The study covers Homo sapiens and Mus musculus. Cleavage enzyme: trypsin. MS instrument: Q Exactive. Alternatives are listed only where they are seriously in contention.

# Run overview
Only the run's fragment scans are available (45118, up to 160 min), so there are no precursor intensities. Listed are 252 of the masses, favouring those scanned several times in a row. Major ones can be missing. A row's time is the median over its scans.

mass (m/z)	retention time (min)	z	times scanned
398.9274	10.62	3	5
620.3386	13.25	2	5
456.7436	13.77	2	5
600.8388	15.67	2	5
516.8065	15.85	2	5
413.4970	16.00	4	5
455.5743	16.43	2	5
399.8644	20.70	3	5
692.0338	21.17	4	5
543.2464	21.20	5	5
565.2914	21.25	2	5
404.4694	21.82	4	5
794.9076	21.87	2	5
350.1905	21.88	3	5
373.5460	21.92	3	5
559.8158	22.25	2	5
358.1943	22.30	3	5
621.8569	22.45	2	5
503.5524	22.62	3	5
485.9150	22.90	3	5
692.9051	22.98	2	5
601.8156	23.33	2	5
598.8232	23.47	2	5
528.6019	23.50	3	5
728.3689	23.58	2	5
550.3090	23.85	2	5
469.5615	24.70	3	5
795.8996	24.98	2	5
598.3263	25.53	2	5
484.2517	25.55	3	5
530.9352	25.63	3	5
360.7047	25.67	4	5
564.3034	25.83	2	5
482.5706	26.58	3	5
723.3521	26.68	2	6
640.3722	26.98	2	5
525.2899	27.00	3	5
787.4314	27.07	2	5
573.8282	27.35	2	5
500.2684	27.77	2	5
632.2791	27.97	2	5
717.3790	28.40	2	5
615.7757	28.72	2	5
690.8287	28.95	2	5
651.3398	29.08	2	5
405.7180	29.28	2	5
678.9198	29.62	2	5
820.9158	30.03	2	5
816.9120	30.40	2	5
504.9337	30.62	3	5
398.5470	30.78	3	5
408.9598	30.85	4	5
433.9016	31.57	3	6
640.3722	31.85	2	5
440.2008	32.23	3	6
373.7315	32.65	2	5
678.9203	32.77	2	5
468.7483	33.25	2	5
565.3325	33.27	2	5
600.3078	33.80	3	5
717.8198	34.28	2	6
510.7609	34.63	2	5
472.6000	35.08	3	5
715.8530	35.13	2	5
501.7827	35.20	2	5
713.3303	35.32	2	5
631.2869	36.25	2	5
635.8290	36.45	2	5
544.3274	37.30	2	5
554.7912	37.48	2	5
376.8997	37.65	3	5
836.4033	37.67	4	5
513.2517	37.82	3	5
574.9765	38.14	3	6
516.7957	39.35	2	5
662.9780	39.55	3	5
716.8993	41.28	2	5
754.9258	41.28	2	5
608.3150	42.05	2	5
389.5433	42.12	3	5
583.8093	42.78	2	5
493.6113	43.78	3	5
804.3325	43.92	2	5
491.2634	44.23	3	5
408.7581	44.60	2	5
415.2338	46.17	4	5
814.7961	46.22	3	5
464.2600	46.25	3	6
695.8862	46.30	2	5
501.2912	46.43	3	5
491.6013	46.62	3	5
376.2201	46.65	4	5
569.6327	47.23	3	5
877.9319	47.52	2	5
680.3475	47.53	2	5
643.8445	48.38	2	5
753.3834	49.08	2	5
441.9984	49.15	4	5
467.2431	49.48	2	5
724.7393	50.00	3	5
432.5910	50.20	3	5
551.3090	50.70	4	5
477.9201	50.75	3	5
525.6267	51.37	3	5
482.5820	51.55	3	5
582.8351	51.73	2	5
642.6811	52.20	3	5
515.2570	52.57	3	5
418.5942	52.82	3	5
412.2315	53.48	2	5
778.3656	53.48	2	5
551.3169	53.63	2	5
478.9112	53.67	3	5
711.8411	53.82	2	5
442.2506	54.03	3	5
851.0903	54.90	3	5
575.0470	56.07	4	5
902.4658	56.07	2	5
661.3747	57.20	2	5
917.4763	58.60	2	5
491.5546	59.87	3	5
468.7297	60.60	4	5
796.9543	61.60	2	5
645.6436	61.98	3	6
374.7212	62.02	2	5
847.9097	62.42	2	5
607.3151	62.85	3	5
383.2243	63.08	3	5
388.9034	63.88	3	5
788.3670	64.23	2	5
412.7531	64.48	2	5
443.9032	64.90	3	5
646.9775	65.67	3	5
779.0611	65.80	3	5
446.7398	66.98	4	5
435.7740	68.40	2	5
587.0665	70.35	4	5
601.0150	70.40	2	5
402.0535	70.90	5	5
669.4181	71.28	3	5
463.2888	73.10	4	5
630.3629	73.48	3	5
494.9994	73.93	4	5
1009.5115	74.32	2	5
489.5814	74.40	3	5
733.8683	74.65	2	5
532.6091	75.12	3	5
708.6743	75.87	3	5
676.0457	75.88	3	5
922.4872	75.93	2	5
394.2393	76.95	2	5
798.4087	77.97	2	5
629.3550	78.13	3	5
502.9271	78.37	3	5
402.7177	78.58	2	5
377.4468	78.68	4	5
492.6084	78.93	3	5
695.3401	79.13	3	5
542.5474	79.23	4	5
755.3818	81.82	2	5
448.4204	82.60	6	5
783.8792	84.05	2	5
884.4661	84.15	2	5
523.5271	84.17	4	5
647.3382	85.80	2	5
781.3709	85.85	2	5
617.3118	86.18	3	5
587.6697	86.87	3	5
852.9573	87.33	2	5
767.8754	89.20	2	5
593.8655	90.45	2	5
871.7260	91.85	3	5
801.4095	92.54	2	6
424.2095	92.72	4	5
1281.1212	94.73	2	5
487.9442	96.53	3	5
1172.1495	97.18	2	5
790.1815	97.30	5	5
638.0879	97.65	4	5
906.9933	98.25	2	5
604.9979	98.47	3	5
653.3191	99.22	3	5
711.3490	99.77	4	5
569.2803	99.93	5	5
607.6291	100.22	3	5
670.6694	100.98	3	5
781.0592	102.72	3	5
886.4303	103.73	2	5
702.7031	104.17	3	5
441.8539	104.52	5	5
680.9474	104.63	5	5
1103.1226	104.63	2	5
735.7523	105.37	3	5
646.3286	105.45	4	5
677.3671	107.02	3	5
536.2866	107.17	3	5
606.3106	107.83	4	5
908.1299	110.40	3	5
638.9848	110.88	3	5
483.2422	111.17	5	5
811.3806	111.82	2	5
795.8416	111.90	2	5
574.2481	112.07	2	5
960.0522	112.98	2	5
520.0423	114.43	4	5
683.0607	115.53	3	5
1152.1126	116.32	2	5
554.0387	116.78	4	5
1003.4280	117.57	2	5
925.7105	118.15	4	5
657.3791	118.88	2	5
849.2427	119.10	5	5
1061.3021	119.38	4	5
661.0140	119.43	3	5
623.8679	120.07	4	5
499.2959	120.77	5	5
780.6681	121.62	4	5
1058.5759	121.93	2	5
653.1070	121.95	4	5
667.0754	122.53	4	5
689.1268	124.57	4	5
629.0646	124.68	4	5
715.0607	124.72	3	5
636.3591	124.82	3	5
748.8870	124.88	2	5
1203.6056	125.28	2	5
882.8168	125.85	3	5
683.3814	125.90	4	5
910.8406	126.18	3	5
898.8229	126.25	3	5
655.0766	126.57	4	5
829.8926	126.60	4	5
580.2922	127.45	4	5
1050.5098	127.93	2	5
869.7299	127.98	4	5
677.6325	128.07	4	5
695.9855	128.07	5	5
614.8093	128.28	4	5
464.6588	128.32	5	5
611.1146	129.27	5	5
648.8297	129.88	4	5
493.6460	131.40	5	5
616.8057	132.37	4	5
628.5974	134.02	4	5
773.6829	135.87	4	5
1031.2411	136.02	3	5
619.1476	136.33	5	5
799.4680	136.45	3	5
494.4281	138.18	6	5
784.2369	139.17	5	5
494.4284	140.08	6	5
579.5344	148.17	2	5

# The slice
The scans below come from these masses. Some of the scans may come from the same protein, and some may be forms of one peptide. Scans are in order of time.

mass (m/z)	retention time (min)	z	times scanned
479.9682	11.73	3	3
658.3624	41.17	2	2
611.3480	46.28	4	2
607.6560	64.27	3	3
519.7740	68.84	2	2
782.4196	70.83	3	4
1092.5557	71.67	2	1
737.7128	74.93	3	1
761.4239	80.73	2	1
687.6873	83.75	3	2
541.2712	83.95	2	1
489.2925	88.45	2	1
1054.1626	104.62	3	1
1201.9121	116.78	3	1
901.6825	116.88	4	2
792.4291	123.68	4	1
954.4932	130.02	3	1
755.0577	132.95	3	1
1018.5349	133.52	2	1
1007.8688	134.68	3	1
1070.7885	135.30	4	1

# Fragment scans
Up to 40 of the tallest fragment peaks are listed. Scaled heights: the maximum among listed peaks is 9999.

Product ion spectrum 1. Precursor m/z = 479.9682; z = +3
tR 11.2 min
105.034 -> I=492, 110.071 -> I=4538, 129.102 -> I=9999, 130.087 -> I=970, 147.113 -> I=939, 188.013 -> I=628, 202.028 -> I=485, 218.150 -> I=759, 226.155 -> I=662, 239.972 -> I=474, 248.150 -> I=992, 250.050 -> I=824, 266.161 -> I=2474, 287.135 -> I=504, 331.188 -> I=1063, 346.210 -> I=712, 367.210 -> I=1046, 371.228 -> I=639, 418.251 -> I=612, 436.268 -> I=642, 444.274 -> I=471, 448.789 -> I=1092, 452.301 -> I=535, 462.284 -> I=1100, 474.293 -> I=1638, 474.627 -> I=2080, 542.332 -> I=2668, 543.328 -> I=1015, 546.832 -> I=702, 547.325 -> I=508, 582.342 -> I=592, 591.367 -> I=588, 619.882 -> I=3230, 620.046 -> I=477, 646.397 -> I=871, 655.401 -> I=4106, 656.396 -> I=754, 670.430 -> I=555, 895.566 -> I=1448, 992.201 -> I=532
Proposed peptide: KAGGTKPKKPVGAAK [very high]
From: Histone H1.2 (H1-2, P16403)
Annotation:
y1-H2O: 129.102
y1-NH3: 130.087
y1: 147.113
y2: 218.150
internal-AGGT: 287.135
y4: 346.210
b9(2+): 448.789
precursor-NH3(3+): 474.293
precursor-NH3(3+) M+1: 474.627
y6: 542.332
b6: 543.328
y12(2+): 591.367
y13(2+): 619.882
b14(2+): 646.397
y14(2+): 655.401
y7: 670.430
y9: 895.566

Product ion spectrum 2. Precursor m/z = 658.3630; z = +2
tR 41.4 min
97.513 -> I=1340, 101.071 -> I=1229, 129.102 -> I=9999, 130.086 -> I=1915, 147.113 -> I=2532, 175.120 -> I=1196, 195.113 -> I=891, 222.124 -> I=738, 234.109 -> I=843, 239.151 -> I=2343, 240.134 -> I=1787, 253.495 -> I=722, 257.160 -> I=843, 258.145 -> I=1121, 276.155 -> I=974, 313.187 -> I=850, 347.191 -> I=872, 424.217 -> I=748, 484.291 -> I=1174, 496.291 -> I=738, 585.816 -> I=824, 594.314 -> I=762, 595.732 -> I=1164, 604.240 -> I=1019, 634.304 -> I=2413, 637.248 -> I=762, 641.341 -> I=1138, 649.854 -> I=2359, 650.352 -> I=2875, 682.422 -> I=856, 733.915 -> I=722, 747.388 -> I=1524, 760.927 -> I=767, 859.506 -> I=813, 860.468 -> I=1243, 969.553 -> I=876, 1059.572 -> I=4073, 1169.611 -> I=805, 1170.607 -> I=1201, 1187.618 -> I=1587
Proposed peptide: KQAQILASEAEK [very high]
From: Stomatin-like protein 2, mitochondrial (STOML2, Q9UJZ1)
Annotation:
immonium Q: 101.071
y1-H2O: 129.102
y1-NH3: 130.086
y1: 147.113
b2-H2O: 239.151
b2-NH3: 240.134
b2: 257.160
y2-H2O: 258.145
y2: 276.155
internal-AQI: 313.187
y3: 347.191
y11(2+): 594.314
y6: 634.304
precursor-NH3(2+): 649.854
precursor-NH3(2+) M+1: 650.352
b6: 682.422
y7: 747.388
y8: 860.468
y10: 1059.572
b11: 1169.611
y11-NH3: 1170.607
y11: 1187.618

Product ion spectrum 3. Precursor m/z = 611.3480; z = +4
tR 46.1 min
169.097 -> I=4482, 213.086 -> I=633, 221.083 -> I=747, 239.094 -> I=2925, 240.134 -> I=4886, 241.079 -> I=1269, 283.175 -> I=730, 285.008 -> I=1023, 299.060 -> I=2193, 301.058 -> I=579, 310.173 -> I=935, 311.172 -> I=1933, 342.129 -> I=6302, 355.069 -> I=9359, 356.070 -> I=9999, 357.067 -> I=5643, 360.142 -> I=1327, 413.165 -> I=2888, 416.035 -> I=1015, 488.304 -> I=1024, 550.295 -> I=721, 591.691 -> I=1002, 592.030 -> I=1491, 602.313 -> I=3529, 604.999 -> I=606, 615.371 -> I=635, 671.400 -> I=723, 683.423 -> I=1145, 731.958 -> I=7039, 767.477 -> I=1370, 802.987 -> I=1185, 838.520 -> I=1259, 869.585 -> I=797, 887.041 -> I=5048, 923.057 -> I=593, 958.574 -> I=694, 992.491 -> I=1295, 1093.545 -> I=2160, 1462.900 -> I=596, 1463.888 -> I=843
Proposed peptide: APAAPAGRARQLRPAGGRVVEGER [low]
From: Synm protein (Synm, Q05CE2, Mus musculus), if the peptide is right
Annotation:
b2: 169.097
b3: 240.134
a4: 283.175
b4: 311.172

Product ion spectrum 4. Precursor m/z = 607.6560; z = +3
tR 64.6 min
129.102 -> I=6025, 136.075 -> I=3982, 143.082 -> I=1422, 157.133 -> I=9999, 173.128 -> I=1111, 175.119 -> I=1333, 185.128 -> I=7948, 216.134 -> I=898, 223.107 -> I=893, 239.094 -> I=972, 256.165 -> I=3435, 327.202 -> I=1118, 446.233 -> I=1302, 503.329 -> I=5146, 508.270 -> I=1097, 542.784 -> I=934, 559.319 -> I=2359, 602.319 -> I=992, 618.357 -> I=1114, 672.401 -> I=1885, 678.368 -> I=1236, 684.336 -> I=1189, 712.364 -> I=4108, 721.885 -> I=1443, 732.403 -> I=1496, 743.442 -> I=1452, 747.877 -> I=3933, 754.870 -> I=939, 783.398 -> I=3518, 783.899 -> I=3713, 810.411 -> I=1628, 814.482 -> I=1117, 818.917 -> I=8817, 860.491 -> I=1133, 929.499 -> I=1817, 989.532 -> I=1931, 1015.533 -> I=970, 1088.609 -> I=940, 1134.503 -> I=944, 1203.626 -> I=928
Proposed peptide: ALAAAGYDVEKNN[Deamidated]SRIK [very high]
From: Histone H1.2 (H1-2, P16403) (or a close relative)
Annotation:
y1-H2O: 129.102
immonium Y: 136.075
internal-AA: 143.082
a2: 157.133
b2: 185.128
b3: 256.165
b4: 327.202
y4: 503.329
y10(2+): 602.319
y5: 618.357
y12(2+): 712.364
y6: 732.403
y13(2+): 747.877
y14(2+): 783.398
y14(2+) M+1: 783.899
y15-NH3(2+): 810.411
y15(2+): 818.917
y7: 860.491
y8: 989.532
y9: 1088.609
y10: 1203.626

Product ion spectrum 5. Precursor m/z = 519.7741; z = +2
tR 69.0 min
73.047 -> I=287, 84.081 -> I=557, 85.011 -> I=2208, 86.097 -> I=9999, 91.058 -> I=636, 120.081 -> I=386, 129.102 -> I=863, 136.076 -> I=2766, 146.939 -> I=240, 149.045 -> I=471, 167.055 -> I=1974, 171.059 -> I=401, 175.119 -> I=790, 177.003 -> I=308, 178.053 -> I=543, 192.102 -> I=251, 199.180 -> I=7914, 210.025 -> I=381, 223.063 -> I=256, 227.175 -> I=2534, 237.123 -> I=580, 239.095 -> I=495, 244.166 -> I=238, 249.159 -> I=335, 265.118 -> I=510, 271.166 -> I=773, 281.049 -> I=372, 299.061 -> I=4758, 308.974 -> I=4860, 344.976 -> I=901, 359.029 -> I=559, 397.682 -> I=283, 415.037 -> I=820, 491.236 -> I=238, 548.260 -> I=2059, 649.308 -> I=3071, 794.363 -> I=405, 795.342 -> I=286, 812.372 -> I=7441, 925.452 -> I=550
Proposed peptide: LIYTGNMAR [very high]
From: Transmembrane protein 70, mitochondrial (TMEM70, Q9BUB7)
Annotation:
immonium L/I: 86.097
immonium Y: 136.076
y1: 175.119
a2: 199.180
b2: 227.175
internal-YT-CO: 237.123
internal-YT: 265.118
y7-H2O(2+): 397.682
y4: 491.236
y5: 548.260
y6: 649.308
y7-H2O: 794.363
y7-NH3: 795.342
y7: 812.372
y8: 925.452

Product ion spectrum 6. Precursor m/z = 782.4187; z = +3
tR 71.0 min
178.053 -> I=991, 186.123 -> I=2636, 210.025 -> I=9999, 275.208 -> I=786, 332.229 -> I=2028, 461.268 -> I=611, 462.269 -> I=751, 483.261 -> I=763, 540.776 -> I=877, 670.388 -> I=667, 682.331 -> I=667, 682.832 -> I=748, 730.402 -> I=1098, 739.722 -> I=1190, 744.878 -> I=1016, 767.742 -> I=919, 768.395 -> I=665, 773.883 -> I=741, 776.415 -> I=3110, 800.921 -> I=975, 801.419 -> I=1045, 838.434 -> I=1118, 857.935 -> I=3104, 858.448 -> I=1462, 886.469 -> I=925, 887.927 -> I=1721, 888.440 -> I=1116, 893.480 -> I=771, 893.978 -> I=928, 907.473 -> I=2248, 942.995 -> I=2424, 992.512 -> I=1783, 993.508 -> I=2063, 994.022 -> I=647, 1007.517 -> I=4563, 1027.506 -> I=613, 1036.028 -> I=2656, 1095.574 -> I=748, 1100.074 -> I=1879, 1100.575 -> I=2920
Proposed peptide: RATVLESEGTRESAINVAEGKK [high]
From: Stomatin-like protein 2, mitochondrial (STOML2, Q9UJZ1)
Annotation:
internal-GK: 186.123
y2: 275.208
y3: 332.229
y4: 461.268
b6: 670.388
y14(2+): 730.402
precursor-H2O(3+): 776.415
b15(2+): 800.921
b15(2+) M+1: 801.419
y16(2+): 838.434
b16(2+): 857.935
b8: 886.469
b17(2+): 907.473
b18(2+): 942.995
b19(2+): 1007.517
b10-NH3: 1027.506
b20(2+): 1036.028
b21(2+): 1100.074
b21(2+) M+1: 1100.575

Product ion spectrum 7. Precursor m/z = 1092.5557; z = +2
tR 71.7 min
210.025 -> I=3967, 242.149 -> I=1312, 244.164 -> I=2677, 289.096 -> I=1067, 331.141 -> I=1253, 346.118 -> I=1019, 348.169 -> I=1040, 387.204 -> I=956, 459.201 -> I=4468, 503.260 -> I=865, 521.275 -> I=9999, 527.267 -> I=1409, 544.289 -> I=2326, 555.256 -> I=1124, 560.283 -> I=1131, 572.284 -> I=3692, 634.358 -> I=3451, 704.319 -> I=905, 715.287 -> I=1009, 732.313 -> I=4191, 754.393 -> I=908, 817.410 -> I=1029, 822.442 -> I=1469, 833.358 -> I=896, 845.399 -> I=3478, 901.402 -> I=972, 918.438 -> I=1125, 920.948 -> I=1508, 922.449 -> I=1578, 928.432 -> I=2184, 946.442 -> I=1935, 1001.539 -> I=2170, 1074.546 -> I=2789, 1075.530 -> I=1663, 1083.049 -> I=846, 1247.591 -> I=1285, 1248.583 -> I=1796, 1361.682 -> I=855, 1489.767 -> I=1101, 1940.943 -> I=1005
Proposed peptide: AAVVESHKLGGTC[Carbamidomethyl]VN[Deamidated]VGC[Carbamidomethyl]VPK picked at isotope +1 [low] / AAVVESHKLGGTC[Carbamidomethyl]VNVGC[Carbamidomethyl]VPK picked at isotope +2 [very low]
The 1 Da shift has two readings: isotope or deamidation.
From: Glutathione reductase, mitochondrial (GSR, P00390), if the peptide is right
Annotation (first sequence):
b3: 242.149
y2: 244.164
y4: 503.260
y5: 560.283
b8: 822.442
b18(2+): 920.948
precursor-H2O(2+): 1083.049
y12: 1248.583
y13: 1361.682
y14: 1489.767

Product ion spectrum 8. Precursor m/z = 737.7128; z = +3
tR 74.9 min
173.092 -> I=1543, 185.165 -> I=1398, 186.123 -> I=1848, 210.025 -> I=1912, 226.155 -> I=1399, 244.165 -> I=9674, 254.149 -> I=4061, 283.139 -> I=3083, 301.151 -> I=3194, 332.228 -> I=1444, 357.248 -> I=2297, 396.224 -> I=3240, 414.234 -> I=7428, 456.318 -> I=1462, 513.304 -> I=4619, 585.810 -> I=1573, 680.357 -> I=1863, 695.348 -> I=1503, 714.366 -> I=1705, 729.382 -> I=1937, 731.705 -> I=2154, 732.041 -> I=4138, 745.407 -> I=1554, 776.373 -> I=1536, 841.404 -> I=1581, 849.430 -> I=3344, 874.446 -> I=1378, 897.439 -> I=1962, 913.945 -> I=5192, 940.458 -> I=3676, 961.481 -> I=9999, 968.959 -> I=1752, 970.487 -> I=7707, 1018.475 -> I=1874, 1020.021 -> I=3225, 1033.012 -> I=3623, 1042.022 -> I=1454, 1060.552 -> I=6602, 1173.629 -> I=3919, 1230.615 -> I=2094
Proposed peptide: ATVLESEGTRESAINVAEGKK, carrying a sodium ion in place of a proton (+21.982 Da) at an undetermined site [low]
From: Stomatin-like protein 2, mitochondrial (STOML2, Q9UJZ1), if the peptide is right
Annotation:
b2: 173.092
internal-GK: 186.123
a3: 244.165
b3-H2O: 254.149
y3: 332.228
precursor-H2O(3+): 731.705
precursor-NH3(3+): 732.041
y16(2+): 849.430
y17(2+): 913.945
b18(2+): 940.458
y18-H2O(2+): 961.481
b19(2+): 968.959
y18(2+): 970.487
y19(2+): 1020.021
b20(2+): 1033.012

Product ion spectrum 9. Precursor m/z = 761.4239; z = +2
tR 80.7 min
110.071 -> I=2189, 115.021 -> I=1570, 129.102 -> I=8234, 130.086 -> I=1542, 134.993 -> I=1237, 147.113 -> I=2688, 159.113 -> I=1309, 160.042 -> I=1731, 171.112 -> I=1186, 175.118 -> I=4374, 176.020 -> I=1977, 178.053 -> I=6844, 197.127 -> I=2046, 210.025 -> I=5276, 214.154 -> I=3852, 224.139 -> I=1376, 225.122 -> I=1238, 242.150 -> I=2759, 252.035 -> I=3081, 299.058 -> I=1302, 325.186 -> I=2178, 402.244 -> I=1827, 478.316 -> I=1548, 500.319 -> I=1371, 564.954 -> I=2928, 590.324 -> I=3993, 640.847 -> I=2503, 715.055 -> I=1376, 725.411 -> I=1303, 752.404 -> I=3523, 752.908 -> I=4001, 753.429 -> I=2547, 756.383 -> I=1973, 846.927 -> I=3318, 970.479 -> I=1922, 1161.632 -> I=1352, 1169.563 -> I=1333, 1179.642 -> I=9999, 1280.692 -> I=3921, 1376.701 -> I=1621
Proposed peptide: QITPSLETHLVQR [high]
From: 5-taurinomethyluridine-[tRNA] synthase subunit MTO1, mitochondrial (MTO1, Q9Y2Z2)
Annotation:
immonium H: 110.071
y1: 175.118
a2: 214.154
b2-H2O: 224.139
b2-NH3: 225.122
b2: 242.150
b3-H2O: 325.186
y3: 402.244
y10(2+): 590.324
y11(2+): 640.847
precursor-NH3(2+): 752.908
y6: 753.429
y10-H2O: 1161.632
y10: 1179.642
y11: 1280.692

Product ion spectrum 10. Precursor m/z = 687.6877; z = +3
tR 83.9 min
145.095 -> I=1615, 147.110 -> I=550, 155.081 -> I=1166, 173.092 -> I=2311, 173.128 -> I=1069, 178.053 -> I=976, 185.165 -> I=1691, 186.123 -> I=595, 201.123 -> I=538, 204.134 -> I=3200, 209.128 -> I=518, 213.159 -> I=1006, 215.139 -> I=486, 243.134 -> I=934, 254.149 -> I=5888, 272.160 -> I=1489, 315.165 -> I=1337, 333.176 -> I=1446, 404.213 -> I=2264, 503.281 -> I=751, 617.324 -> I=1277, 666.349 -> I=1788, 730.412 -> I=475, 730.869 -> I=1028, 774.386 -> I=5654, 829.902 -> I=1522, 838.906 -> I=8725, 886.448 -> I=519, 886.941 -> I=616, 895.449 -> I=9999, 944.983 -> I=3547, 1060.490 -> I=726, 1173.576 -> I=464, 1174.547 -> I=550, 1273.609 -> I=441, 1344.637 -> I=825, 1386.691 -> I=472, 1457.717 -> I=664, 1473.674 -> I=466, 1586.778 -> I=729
Proposed peptide: ATVLESEGTRESAINVAEGK [very high]
From: Stomatin-like protein 2, mitochondrial (STOML2, Q9UJZ1)
Annotation:
a2: 145.095
y1: 147.110
b2-H2O: 155.081
b2: 173.092
internal-TV-CO: 173.128
internal-VL-CO: 185.165
y2-H2O: 186.123
internal-TV: 201.123
y2: 204.134
internal-VL: 213.159
internal-LE-CO: 215.139
internal-LE: 243.134
b3-H2O: 254.149
b3: 272.160
y3-H2O: 315.165
y3: 333.176
y4: 404.213
y5: 503.281
y6: 617.324
y13(2+): 666.349
y7: 730.412
y14(2+): 730.869
y15(2+): 774.386
y16-H2O(2+): 829.902
y16(2+): 838.906
y17-H2O(2+): 886.448
y17-NH3(2+): 886.941
y17(2+): 895.449
y18(2+): 944.983
b11: 1173.576

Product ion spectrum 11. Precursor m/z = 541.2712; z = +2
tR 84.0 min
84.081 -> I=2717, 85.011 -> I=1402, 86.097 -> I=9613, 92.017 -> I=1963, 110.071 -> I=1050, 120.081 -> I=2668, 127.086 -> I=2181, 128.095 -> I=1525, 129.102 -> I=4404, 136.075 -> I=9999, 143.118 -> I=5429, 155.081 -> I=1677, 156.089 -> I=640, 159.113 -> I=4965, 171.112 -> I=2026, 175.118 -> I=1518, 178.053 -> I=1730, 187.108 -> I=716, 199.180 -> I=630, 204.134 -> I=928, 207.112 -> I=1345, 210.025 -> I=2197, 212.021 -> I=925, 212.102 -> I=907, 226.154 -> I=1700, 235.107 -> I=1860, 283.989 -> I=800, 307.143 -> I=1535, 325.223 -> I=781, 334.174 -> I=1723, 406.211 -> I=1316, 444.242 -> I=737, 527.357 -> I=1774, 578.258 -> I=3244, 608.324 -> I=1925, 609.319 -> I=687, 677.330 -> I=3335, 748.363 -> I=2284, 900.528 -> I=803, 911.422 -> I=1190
Proposed peptide: GIYAVGDVCGK [very high]
From: Glutathione reductase, mitochondrial (GSR, P00390)
Annotation:
immonium K-NH3: 84.081
immonium L/I: 86.097
y1-H2O: 129.102
immonium Y: 136.075
a2: 143.118
b2: 171.112
y2-NH3: 187.108
y2: 204.134
internal-YA-CO: 207.112
internal-YA: 235.107
y3: 307.143
b3: 334.174
y4: 406.211
y6: 578.258
y7: 677.330
y8: 748.363
y9: 911.422

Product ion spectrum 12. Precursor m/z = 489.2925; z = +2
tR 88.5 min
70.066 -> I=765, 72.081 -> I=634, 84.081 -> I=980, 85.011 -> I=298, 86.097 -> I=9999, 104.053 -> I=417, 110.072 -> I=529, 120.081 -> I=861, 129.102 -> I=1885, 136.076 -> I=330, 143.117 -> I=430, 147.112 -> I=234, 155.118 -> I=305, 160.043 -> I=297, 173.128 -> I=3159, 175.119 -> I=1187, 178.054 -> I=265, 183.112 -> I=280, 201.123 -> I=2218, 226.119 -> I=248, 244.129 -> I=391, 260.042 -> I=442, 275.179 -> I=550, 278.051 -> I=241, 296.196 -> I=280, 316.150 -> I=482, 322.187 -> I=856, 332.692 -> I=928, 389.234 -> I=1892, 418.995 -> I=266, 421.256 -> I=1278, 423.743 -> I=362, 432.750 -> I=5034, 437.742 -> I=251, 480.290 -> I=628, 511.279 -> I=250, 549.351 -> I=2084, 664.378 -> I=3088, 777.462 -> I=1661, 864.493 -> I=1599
Proposed peptide: LSLDKVFR [very high]
From: Stomatin-like protein 2, mitochondrial (STOML2, Q9UJZ1)
Annotation:
immonium V: 72.081
immonium K-NH3: 84.081
immonium L/I: 86.097
immonium F: 120.081
a2: 173.128
y1: 175.119
b2-H2O: 183.112
b2: 201.123
internal-DK: 244.129
y4(2+): 275.179
b3-H2O: 296.196
internal-SLD: 316.150
y2: 322.187
y5(2+): 332.692
y6(2+): 389.234
y3: 421.256
y7-H2O(2+): 423.743
y7(2+): 432.750
precursor-H2O(2+): 480.290
y4: 549.351
y5: 664.378
y6: 777.462
y7: 864.493

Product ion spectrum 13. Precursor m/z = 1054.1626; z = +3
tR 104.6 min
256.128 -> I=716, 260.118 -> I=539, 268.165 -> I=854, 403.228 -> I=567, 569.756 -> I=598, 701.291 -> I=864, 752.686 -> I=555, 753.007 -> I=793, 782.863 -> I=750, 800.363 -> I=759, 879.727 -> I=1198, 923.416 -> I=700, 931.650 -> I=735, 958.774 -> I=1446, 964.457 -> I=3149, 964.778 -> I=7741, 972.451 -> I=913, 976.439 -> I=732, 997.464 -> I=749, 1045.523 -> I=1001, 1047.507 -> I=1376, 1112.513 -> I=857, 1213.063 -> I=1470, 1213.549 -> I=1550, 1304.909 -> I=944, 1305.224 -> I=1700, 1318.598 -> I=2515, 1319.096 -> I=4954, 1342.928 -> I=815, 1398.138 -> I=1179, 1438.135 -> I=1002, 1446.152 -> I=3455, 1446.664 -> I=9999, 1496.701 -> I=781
Proposed peptide: APVPGTPDSLSSGSSRDVQGTDASLDEELDR picked at isotope +2 [low] / APVPGTPDSLSSGSSRDVQ[Deamidated]GTDASLDEELDR picked at isotope +1 [very low]
The 1 Da shift has two readings: isotope or deamidation.
From: Stomatin-like protein 2, mitochondrial (STOML2, Q9UJZ1), if the peptide is right
Annotation (first sequence):
b3: 268.165
y3: 403.228
y8: 976.439
y29(3+): 997.464
y9: 1047.507
y21(2+): 1112.513
y25(2+): 1318.598
y25(2+) M+1: 1319.096
y28(2+): 1446.152
y28(2+) M+1: 1446.664

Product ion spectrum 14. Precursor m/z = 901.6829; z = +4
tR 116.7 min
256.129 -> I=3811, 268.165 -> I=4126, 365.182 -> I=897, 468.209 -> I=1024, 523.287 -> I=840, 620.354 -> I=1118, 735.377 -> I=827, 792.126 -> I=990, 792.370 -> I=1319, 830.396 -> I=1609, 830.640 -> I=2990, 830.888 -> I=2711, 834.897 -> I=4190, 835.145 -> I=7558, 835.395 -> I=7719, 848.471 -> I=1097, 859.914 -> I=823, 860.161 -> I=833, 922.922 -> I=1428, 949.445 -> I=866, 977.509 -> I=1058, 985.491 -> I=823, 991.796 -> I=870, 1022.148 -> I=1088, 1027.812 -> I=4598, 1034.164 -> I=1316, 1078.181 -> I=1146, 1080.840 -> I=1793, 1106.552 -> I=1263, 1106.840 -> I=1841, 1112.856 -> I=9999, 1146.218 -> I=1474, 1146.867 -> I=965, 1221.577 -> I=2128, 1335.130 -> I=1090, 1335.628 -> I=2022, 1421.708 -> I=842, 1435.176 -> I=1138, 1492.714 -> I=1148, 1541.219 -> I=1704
Proposed peptide: APVPGTPDSLSSGSSRDVQGTDASLDEELDRVKMS [high]
From: Stomatin-like protein 2, mitochondrial (STOML2, Q9UJZ1)
Annotation:
internal-PGT: 256.129
b3: 268.165
y3: 365.182
internal-PGTPD: 468.209
b6: 523.287
y5: 620.354
b8: 735.377
y32(4+): 834.897
y32(4+) M+1: 835.145
y32(4+) M+2: 835.395
y7: 848.471
y8: 977.509
y29(3+): 1027.812
y9: 1106.552
y32(3+): 1112.856
y10: 1221.577
y25(2+): 1335.130
y25(2+) M+1: 1335.628
y12: 1421.708
b29(2+): 1435.176
y13: 1492.714
y29(2+): 1541.219

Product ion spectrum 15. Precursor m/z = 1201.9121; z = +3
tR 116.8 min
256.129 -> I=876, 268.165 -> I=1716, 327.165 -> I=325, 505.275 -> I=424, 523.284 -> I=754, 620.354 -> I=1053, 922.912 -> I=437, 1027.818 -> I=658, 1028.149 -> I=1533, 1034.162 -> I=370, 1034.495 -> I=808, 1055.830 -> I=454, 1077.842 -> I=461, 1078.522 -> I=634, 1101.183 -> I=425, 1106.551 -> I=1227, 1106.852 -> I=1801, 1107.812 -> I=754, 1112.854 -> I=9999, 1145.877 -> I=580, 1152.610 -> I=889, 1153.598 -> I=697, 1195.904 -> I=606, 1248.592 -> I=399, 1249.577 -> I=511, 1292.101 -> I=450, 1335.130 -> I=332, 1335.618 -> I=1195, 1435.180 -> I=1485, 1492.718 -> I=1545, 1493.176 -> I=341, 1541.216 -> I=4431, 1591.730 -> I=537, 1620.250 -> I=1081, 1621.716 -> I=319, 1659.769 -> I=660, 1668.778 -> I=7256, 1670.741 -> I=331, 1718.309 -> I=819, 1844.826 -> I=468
Same neutral mass as scan 14, in a different charge state and at about the same time. Shared peaks include scan 14's b6, b29(2+), y5, y9, y13, y25(2+), y29(2+) and y32(3+).
Proposed peptide: APVPGTPDSLSSGSSRDVQGTDASLDEELDRVKMS [high]
From: Stomatin-like protein 2, mitochondrial (STOML2, Q9UJZ1)
Annotation:
internal-PGT: 256.129
b3: 268.165
b6-H2O: 505.275
b6: 523.284
y5: 620.354
y9: 1106.551
y32(3+): 1112.854
y33(3+): 1145.877
precursor-H2O(3+): 1195.904
b26(2+): 1249.577
y25(2+): 1335.130
b29(2+): 1435.180
y13: 1492.718
y29(2+): 1541.216
y30(2+): 1591.730
b32(2+): 1620.250
y32-H2O(2+): 1659.769
y32(2+): 1668.778
y33(2+): 1718.309

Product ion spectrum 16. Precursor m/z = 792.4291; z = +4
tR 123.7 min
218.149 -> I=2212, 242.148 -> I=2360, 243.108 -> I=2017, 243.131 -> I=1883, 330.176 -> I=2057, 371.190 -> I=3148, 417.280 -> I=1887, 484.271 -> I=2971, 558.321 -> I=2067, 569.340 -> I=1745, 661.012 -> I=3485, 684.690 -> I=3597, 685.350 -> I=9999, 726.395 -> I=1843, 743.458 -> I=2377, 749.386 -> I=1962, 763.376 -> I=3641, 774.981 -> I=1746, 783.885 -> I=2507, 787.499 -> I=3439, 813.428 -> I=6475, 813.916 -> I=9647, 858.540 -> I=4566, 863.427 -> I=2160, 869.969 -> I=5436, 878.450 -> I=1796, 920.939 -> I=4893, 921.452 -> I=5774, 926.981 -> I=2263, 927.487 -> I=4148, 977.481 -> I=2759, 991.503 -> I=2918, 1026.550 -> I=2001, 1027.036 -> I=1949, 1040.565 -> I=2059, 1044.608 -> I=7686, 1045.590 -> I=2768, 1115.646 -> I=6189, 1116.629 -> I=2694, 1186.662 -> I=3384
Proposed peptide: KQAQILASEAEKAEQINQAAGEASAVLAKAK [high]
From: Stomatin-like protein 2, mitochondrial (STOML2, Q9UJZ1)
Annotation:
y2: 218.149
internal-QI: 242.148
internal-NQ: 243.108
internal-EQI: 371.190
y4: 417.280
y12(2+): 558.321
b5: 569.340
b18(3+): 661.012
b19(3+): 684.690
b14(2+): 749.386
y8: 787.499
b15(2+): 813.428
y9: 858.540
b16(2+): 869.969
b17(2+): 926.981
b17(2+) M+1: 927.487
b19(2+): 1026.550
b10: 1040.565
y11: 1044.608
y12: 1115.646
y13: 1186.662

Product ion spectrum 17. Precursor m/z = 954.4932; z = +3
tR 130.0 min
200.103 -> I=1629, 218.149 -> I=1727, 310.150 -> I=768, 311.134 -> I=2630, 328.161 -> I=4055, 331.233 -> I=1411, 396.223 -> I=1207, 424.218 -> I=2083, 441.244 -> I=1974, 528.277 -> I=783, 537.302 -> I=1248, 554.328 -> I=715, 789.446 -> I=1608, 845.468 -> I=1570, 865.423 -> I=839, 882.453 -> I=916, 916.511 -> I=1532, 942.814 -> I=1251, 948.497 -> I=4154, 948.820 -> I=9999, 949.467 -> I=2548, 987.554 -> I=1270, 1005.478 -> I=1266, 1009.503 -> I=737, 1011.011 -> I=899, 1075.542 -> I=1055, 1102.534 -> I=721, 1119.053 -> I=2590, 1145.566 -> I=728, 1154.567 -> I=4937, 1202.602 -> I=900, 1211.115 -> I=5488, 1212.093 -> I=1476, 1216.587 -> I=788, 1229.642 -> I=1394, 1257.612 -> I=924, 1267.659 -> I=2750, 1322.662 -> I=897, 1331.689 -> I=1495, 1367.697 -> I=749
Proposed peptide: QAQILASEAEKAEQINQAAGEASAVLAK, carrying a sodium ion in place of a proton (+21.982 Da) at an undetermined site [high]
From: Stomatin-like protein 2, mitochondrial (STOML2, Q9UJZ1)
Annotation:
b2: 200.103
y2: 218.149
b3-H2O: 310.150
b3-NH3: 311.134
b3: 328.161
y3: 331.233
b4-NH3: 424.218
b4: 441.244
b5-NH3: 537.302
b5: 554.328
y9: 845.468
b16-NH3(2+): 865.423
y10: 916.511
precursor-NH3(3+): 948.820
y11: 987.554
y20(2+): 1011.011
y21(2+): 1075.542
y22(2+): 1119.053
y23-H2O(2+): 1145.566
y23(2+): 1154.567
y24-NH3(2+): 1202.602
y24(2+): 1211.115
b24(2+): 1216.587
y13: 1229.642
b25-NH3(2+): 1257.612
y25(2+): 1267.659
b26(2+): 1322.662
y26(2+): 1331.689

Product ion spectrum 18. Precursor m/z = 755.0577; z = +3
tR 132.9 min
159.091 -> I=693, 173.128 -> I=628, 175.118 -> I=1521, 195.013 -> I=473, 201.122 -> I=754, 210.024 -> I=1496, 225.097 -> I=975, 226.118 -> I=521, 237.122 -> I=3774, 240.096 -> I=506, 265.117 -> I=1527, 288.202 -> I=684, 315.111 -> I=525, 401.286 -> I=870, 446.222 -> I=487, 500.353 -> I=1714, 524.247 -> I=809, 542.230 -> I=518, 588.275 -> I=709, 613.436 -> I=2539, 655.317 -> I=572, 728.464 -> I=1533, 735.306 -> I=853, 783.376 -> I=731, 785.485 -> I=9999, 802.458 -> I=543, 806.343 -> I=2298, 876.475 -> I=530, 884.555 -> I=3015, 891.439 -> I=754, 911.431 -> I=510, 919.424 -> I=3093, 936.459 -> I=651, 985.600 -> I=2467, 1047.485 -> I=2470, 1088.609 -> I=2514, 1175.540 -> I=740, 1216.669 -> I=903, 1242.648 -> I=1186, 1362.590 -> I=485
Proposed peptide: TYFAHDALQQCTVGDIVLLR [very high]
From: Small ribosomal subunit protein uS17m (MRPS17, Q9Y2R5)
Annotation:
internal-TV-CO: 173.128
y1: 175.118
internal-TV: 201.122
a2: 237.122
b2: 265.117
y2: 288.202
y3: 401.286
y4: 500.353
b9(2+): 524.247
b10(2+): 588.275
y5: 613.436
y6: 728.464
b6: 735.306
y7: 785.485
b7: 806.343
y8: 884.555
b8: 919.424
y9: 985.600
b9: 1047.485
y10: 1088.609
b10: 1175.540
y11: 1216.669

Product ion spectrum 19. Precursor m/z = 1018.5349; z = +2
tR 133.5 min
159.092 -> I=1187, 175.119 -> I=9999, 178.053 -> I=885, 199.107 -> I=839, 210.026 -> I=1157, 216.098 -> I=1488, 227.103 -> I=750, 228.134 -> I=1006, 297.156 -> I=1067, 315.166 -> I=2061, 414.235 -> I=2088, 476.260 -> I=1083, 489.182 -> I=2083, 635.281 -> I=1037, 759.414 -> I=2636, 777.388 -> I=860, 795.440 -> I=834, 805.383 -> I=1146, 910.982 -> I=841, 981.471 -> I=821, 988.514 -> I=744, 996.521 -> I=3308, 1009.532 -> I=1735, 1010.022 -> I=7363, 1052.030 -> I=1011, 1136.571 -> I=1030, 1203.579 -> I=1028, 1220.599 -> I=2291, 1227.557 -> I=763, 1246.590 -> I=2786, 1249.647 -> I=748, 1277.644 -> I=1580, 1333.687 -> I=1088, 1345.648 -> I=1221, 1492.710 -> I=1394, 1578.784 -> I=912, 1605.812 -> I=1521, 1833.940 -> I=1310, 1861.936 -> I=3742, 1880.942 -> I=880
Proposed peptide: NTVVLFVPQQEAWVVER, carrying a sodium ion in place of a proton (+21.982 Da) at an undetermined site [very low]
From: Stomatin-like protein 2, mitochondrial (STOML2, Q9UJZ1), if the peptide is right
Annotation:
immonium W: 159.092
y1: 175.119
b2: 216.098
b3-H2O: 297.156
b3: 315.166
b4: 414.235
y6: 759.414
y15(2+): 910.982
precursor-H2O(2+): 1009.532
precursor-NH3(2+): 1010.022
y10-NH3: 1246.590
a11: 1249.647
b11: 1277.644
y11-NH3: 1345.648
y12-NH3: 1492.710
y13-NH3: 1605.812
a16: 1833.940
b16: 1861.936

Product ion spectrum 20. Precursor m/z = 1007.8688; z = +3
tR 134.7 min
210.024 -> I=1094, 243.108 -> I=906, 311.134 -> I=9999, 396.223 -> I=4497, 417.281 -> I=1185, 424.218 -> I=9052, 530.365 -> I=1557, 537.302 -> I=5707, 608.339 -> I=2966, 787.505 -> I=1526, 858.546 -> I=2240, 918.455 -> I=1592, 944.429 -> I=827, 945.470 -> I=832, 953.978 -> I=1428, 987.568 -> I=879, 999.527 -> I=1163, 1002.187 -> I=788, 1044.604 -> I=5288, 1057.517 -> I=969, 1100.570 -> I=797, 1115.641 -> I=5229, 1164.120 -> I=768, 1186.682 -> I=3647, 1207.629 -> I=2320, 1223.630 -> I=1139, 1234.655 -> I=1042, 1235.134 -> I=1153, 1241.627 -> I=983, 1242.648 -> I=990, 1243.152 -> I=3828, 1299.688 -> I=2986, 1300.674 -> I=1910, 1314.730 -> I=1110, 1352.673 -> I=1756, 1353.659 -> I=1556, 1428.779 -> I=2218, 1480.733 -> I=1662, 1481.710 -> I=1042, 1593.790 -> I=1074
Compared with scan 16, this peptide measures about 145.10 Da lighter. Recurring here: that scan's y4, y8, y9, y11, y12 and y13. Moved by the same mass, divided by the ion's charge: scan 16's b19(2+) to 953.978 (b18(2+) here).
Proposed peptide: [Gln->pyro-Glu]-QAQILASEAEKAEQINQAAGEASAVLAKAK [very high]
From: Stomatin-like protein 2, mitochondrial (STOML2, Q9UJZ1)
Annotation:
internal-NQ: 243.108
b3: 311.134
a4: 396.223
y4: 417.281
b4: 424.218
y5: 530.365
b5: 537.302
b6: 608.339
y8: 787.505
y9: 858.546
b17(2+): 918.455
b18-NH3(2+): 945.470
b18(2+): 953.978
y10: 987.568
precursor-NH3(3+): 1002.187
y11: 1044.604
y12: 1115.641
y23(2+): 1164.120
y13: 1186.682
y24(2+): 1207.629
b12: 1223.630
y25(2+): 1243.152
y26(2+): 1299.688
y14: 1314.730
b13: 1352.673
y15: 1428.779
b14: 1480.733
b15: 1593.790

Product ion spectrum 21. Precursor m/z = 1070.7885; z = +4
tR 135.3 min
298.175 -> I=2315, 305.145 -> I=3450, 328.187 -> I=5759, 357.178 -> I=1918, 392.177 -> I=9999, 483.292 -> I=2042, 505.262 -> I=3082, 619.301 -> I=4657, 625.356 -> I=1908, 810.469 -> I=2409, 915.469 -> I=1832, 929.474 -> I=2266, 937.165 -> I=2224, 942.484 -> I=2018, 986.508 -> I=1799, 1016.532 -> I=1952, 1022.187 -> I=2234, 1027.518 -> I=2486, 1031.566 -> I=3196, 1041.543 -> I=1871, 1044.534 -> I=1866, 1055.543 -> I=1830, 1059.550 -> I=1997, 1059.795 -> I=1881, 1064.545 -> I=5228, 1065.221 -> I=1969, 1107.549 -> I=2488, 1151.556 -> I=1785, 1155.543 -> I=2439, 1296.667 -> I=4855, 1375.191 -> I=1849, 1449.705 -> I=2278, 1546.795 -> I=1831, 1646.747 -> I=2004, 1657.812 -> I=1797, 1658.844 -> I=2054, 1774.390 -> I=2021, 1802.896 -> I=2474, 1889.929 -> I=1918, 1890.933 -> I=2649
Proposed peptide: VIDPVTGKPC[Carbamidomethyl]AGTTYLESPLSSETTQLSKN[Deamidated]LEELNISSAQ picked at isotope +1 [moderate] / VIDPVTGKPC[Carbamidomethyl]AGTTYLESPLSSETTQLSKNLEELNISSAQ picked at isotope +2 [very low]
The 1 Da shift has two readings: isotope or deamidation.
From: Small ribosomal subunit protein uS17m (MRPS17, Q9Y2R5)
Annotation (first sequence):
internal-PVT: 298.175
y3: 305.145
b3: 328.187
internal-ELN: 357.178
y4: 392.177
internal-PVTGK: 483.292
y5: 505.262
y6: 619.301
b6: 625.356
b8: 810.469
b20-H2O(2+): 1041.543
b13: 1296.667
y14: 1546.795
y15-NH3: 1657.812
b17: 1802.896
b18: 1889.929
b18 M+1: 1890.933

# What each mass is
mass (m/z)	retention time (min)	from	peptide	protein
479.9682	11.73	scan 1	KAGGTKPKKPVGAAK	H1-2
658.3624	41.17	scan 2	KQAQILASEAEK	STOML2
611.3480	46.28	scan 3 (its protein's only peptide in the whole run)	APAAPAGRARQLRPAGGRVVEGER (uncertain)	Synm, if the peptide is right (rests on one peptide)
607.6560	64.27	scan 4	ALAAAGYDVEKNN[Deamidated]SRIK	H1-2 (or a close relative)
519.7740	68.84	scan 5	LIYTGNMAR	TMEM70
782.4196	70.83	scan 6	RATVLESEGTRESAINVAEGKK	STOML2
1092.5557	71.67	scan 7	AAVVESHKLGGTC[Carbamidomethyl]VN[Deamidated]VGC[Carbamidomethyl]VPK picked at isotope +1 (only a guess)	GSR, if the peptide is right
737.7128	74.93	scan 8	ATVLESEGTRESAINVAEGKK plus a sodium ion in place of a proton (+21.982 Da), site not determined (only a guess)	STOML2, if the peptide is right
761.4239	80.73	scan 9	QITPSLETHLVQR	MTO1
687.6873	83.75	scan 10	ATVLESEGTRESAINVAEGK	STOML2
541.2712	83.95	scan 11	GIYAVGDVCGK	GSR
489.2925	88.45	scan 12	LSLDKVFR	STOML2
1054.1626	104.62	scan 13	APVPGTPDSLSSGSSRDVQGTDASLDEELDR picked at isotope +2 (uncertain)	STOML2, if the peptide is right
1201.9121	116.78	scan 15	APVPGTPDSLSSGSSRDVQGTDASLDEELDRVKMS	STOML2
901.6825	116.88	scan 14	APVPGTPDSLSSGSSRDVQGTDASLDEELDRVKMS	STOML2
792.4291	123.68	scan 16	KQAQILASEAEKAEQINQAAGEASAVLAKAK	STOML2
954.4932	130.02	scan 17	QAQILASEAEKAEQINQAAGEASAVLAK plus a sodium ion in place of a proton (+21.982 Da), site not determined	STOML2
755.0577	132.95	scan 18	TYFAHDALQQCTVGDIVLLR	MRPS17
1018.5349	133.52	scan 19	NTVVLFVPQQEAWVVER, carrying a sodium ion in place of a proton (+21.982 Da) at an undetermined site (only a guess)	STOML2, if the peptide is right
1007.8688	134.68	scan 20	[Gln->pyro-Glu]-QAQILASEAEKAEQINQAAGEASAVLAKAK	STOML2
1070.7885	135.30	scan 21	VIDPVTGKPC[Carbamidomethyl]AGTTYLESPLSSETTQLSKN[Deamidated]LEELNISSAQ picked at isotope +1 (uncertain)	MRPS17

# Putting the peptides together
- Scans 1 and 4: 2 peptides of Histone H1.2 (H1-2, P16403). These scans cover residues 65-81 and 122-136 of its 213 residues. 1 of the peptides could also come from a close relative.
- Scans 2, 6, 10, 12, 14, 15, 16, 17 and 20: 8 peptides of Stomatin-like protein 2, mitochondrial (STOML2, Q9UJZ1). These scans cover residues 141-148, 201-252 and 322-356 of its 356 residues. Scans 8, 13 and 19 may belong here too.
- Scans 18 and 21: 2 peptides of Small ribosomal subunit protein uS17m (MRPS17, Q9Y2R5). These scans cover residues 48-67 and 91-130 of its 130 residues.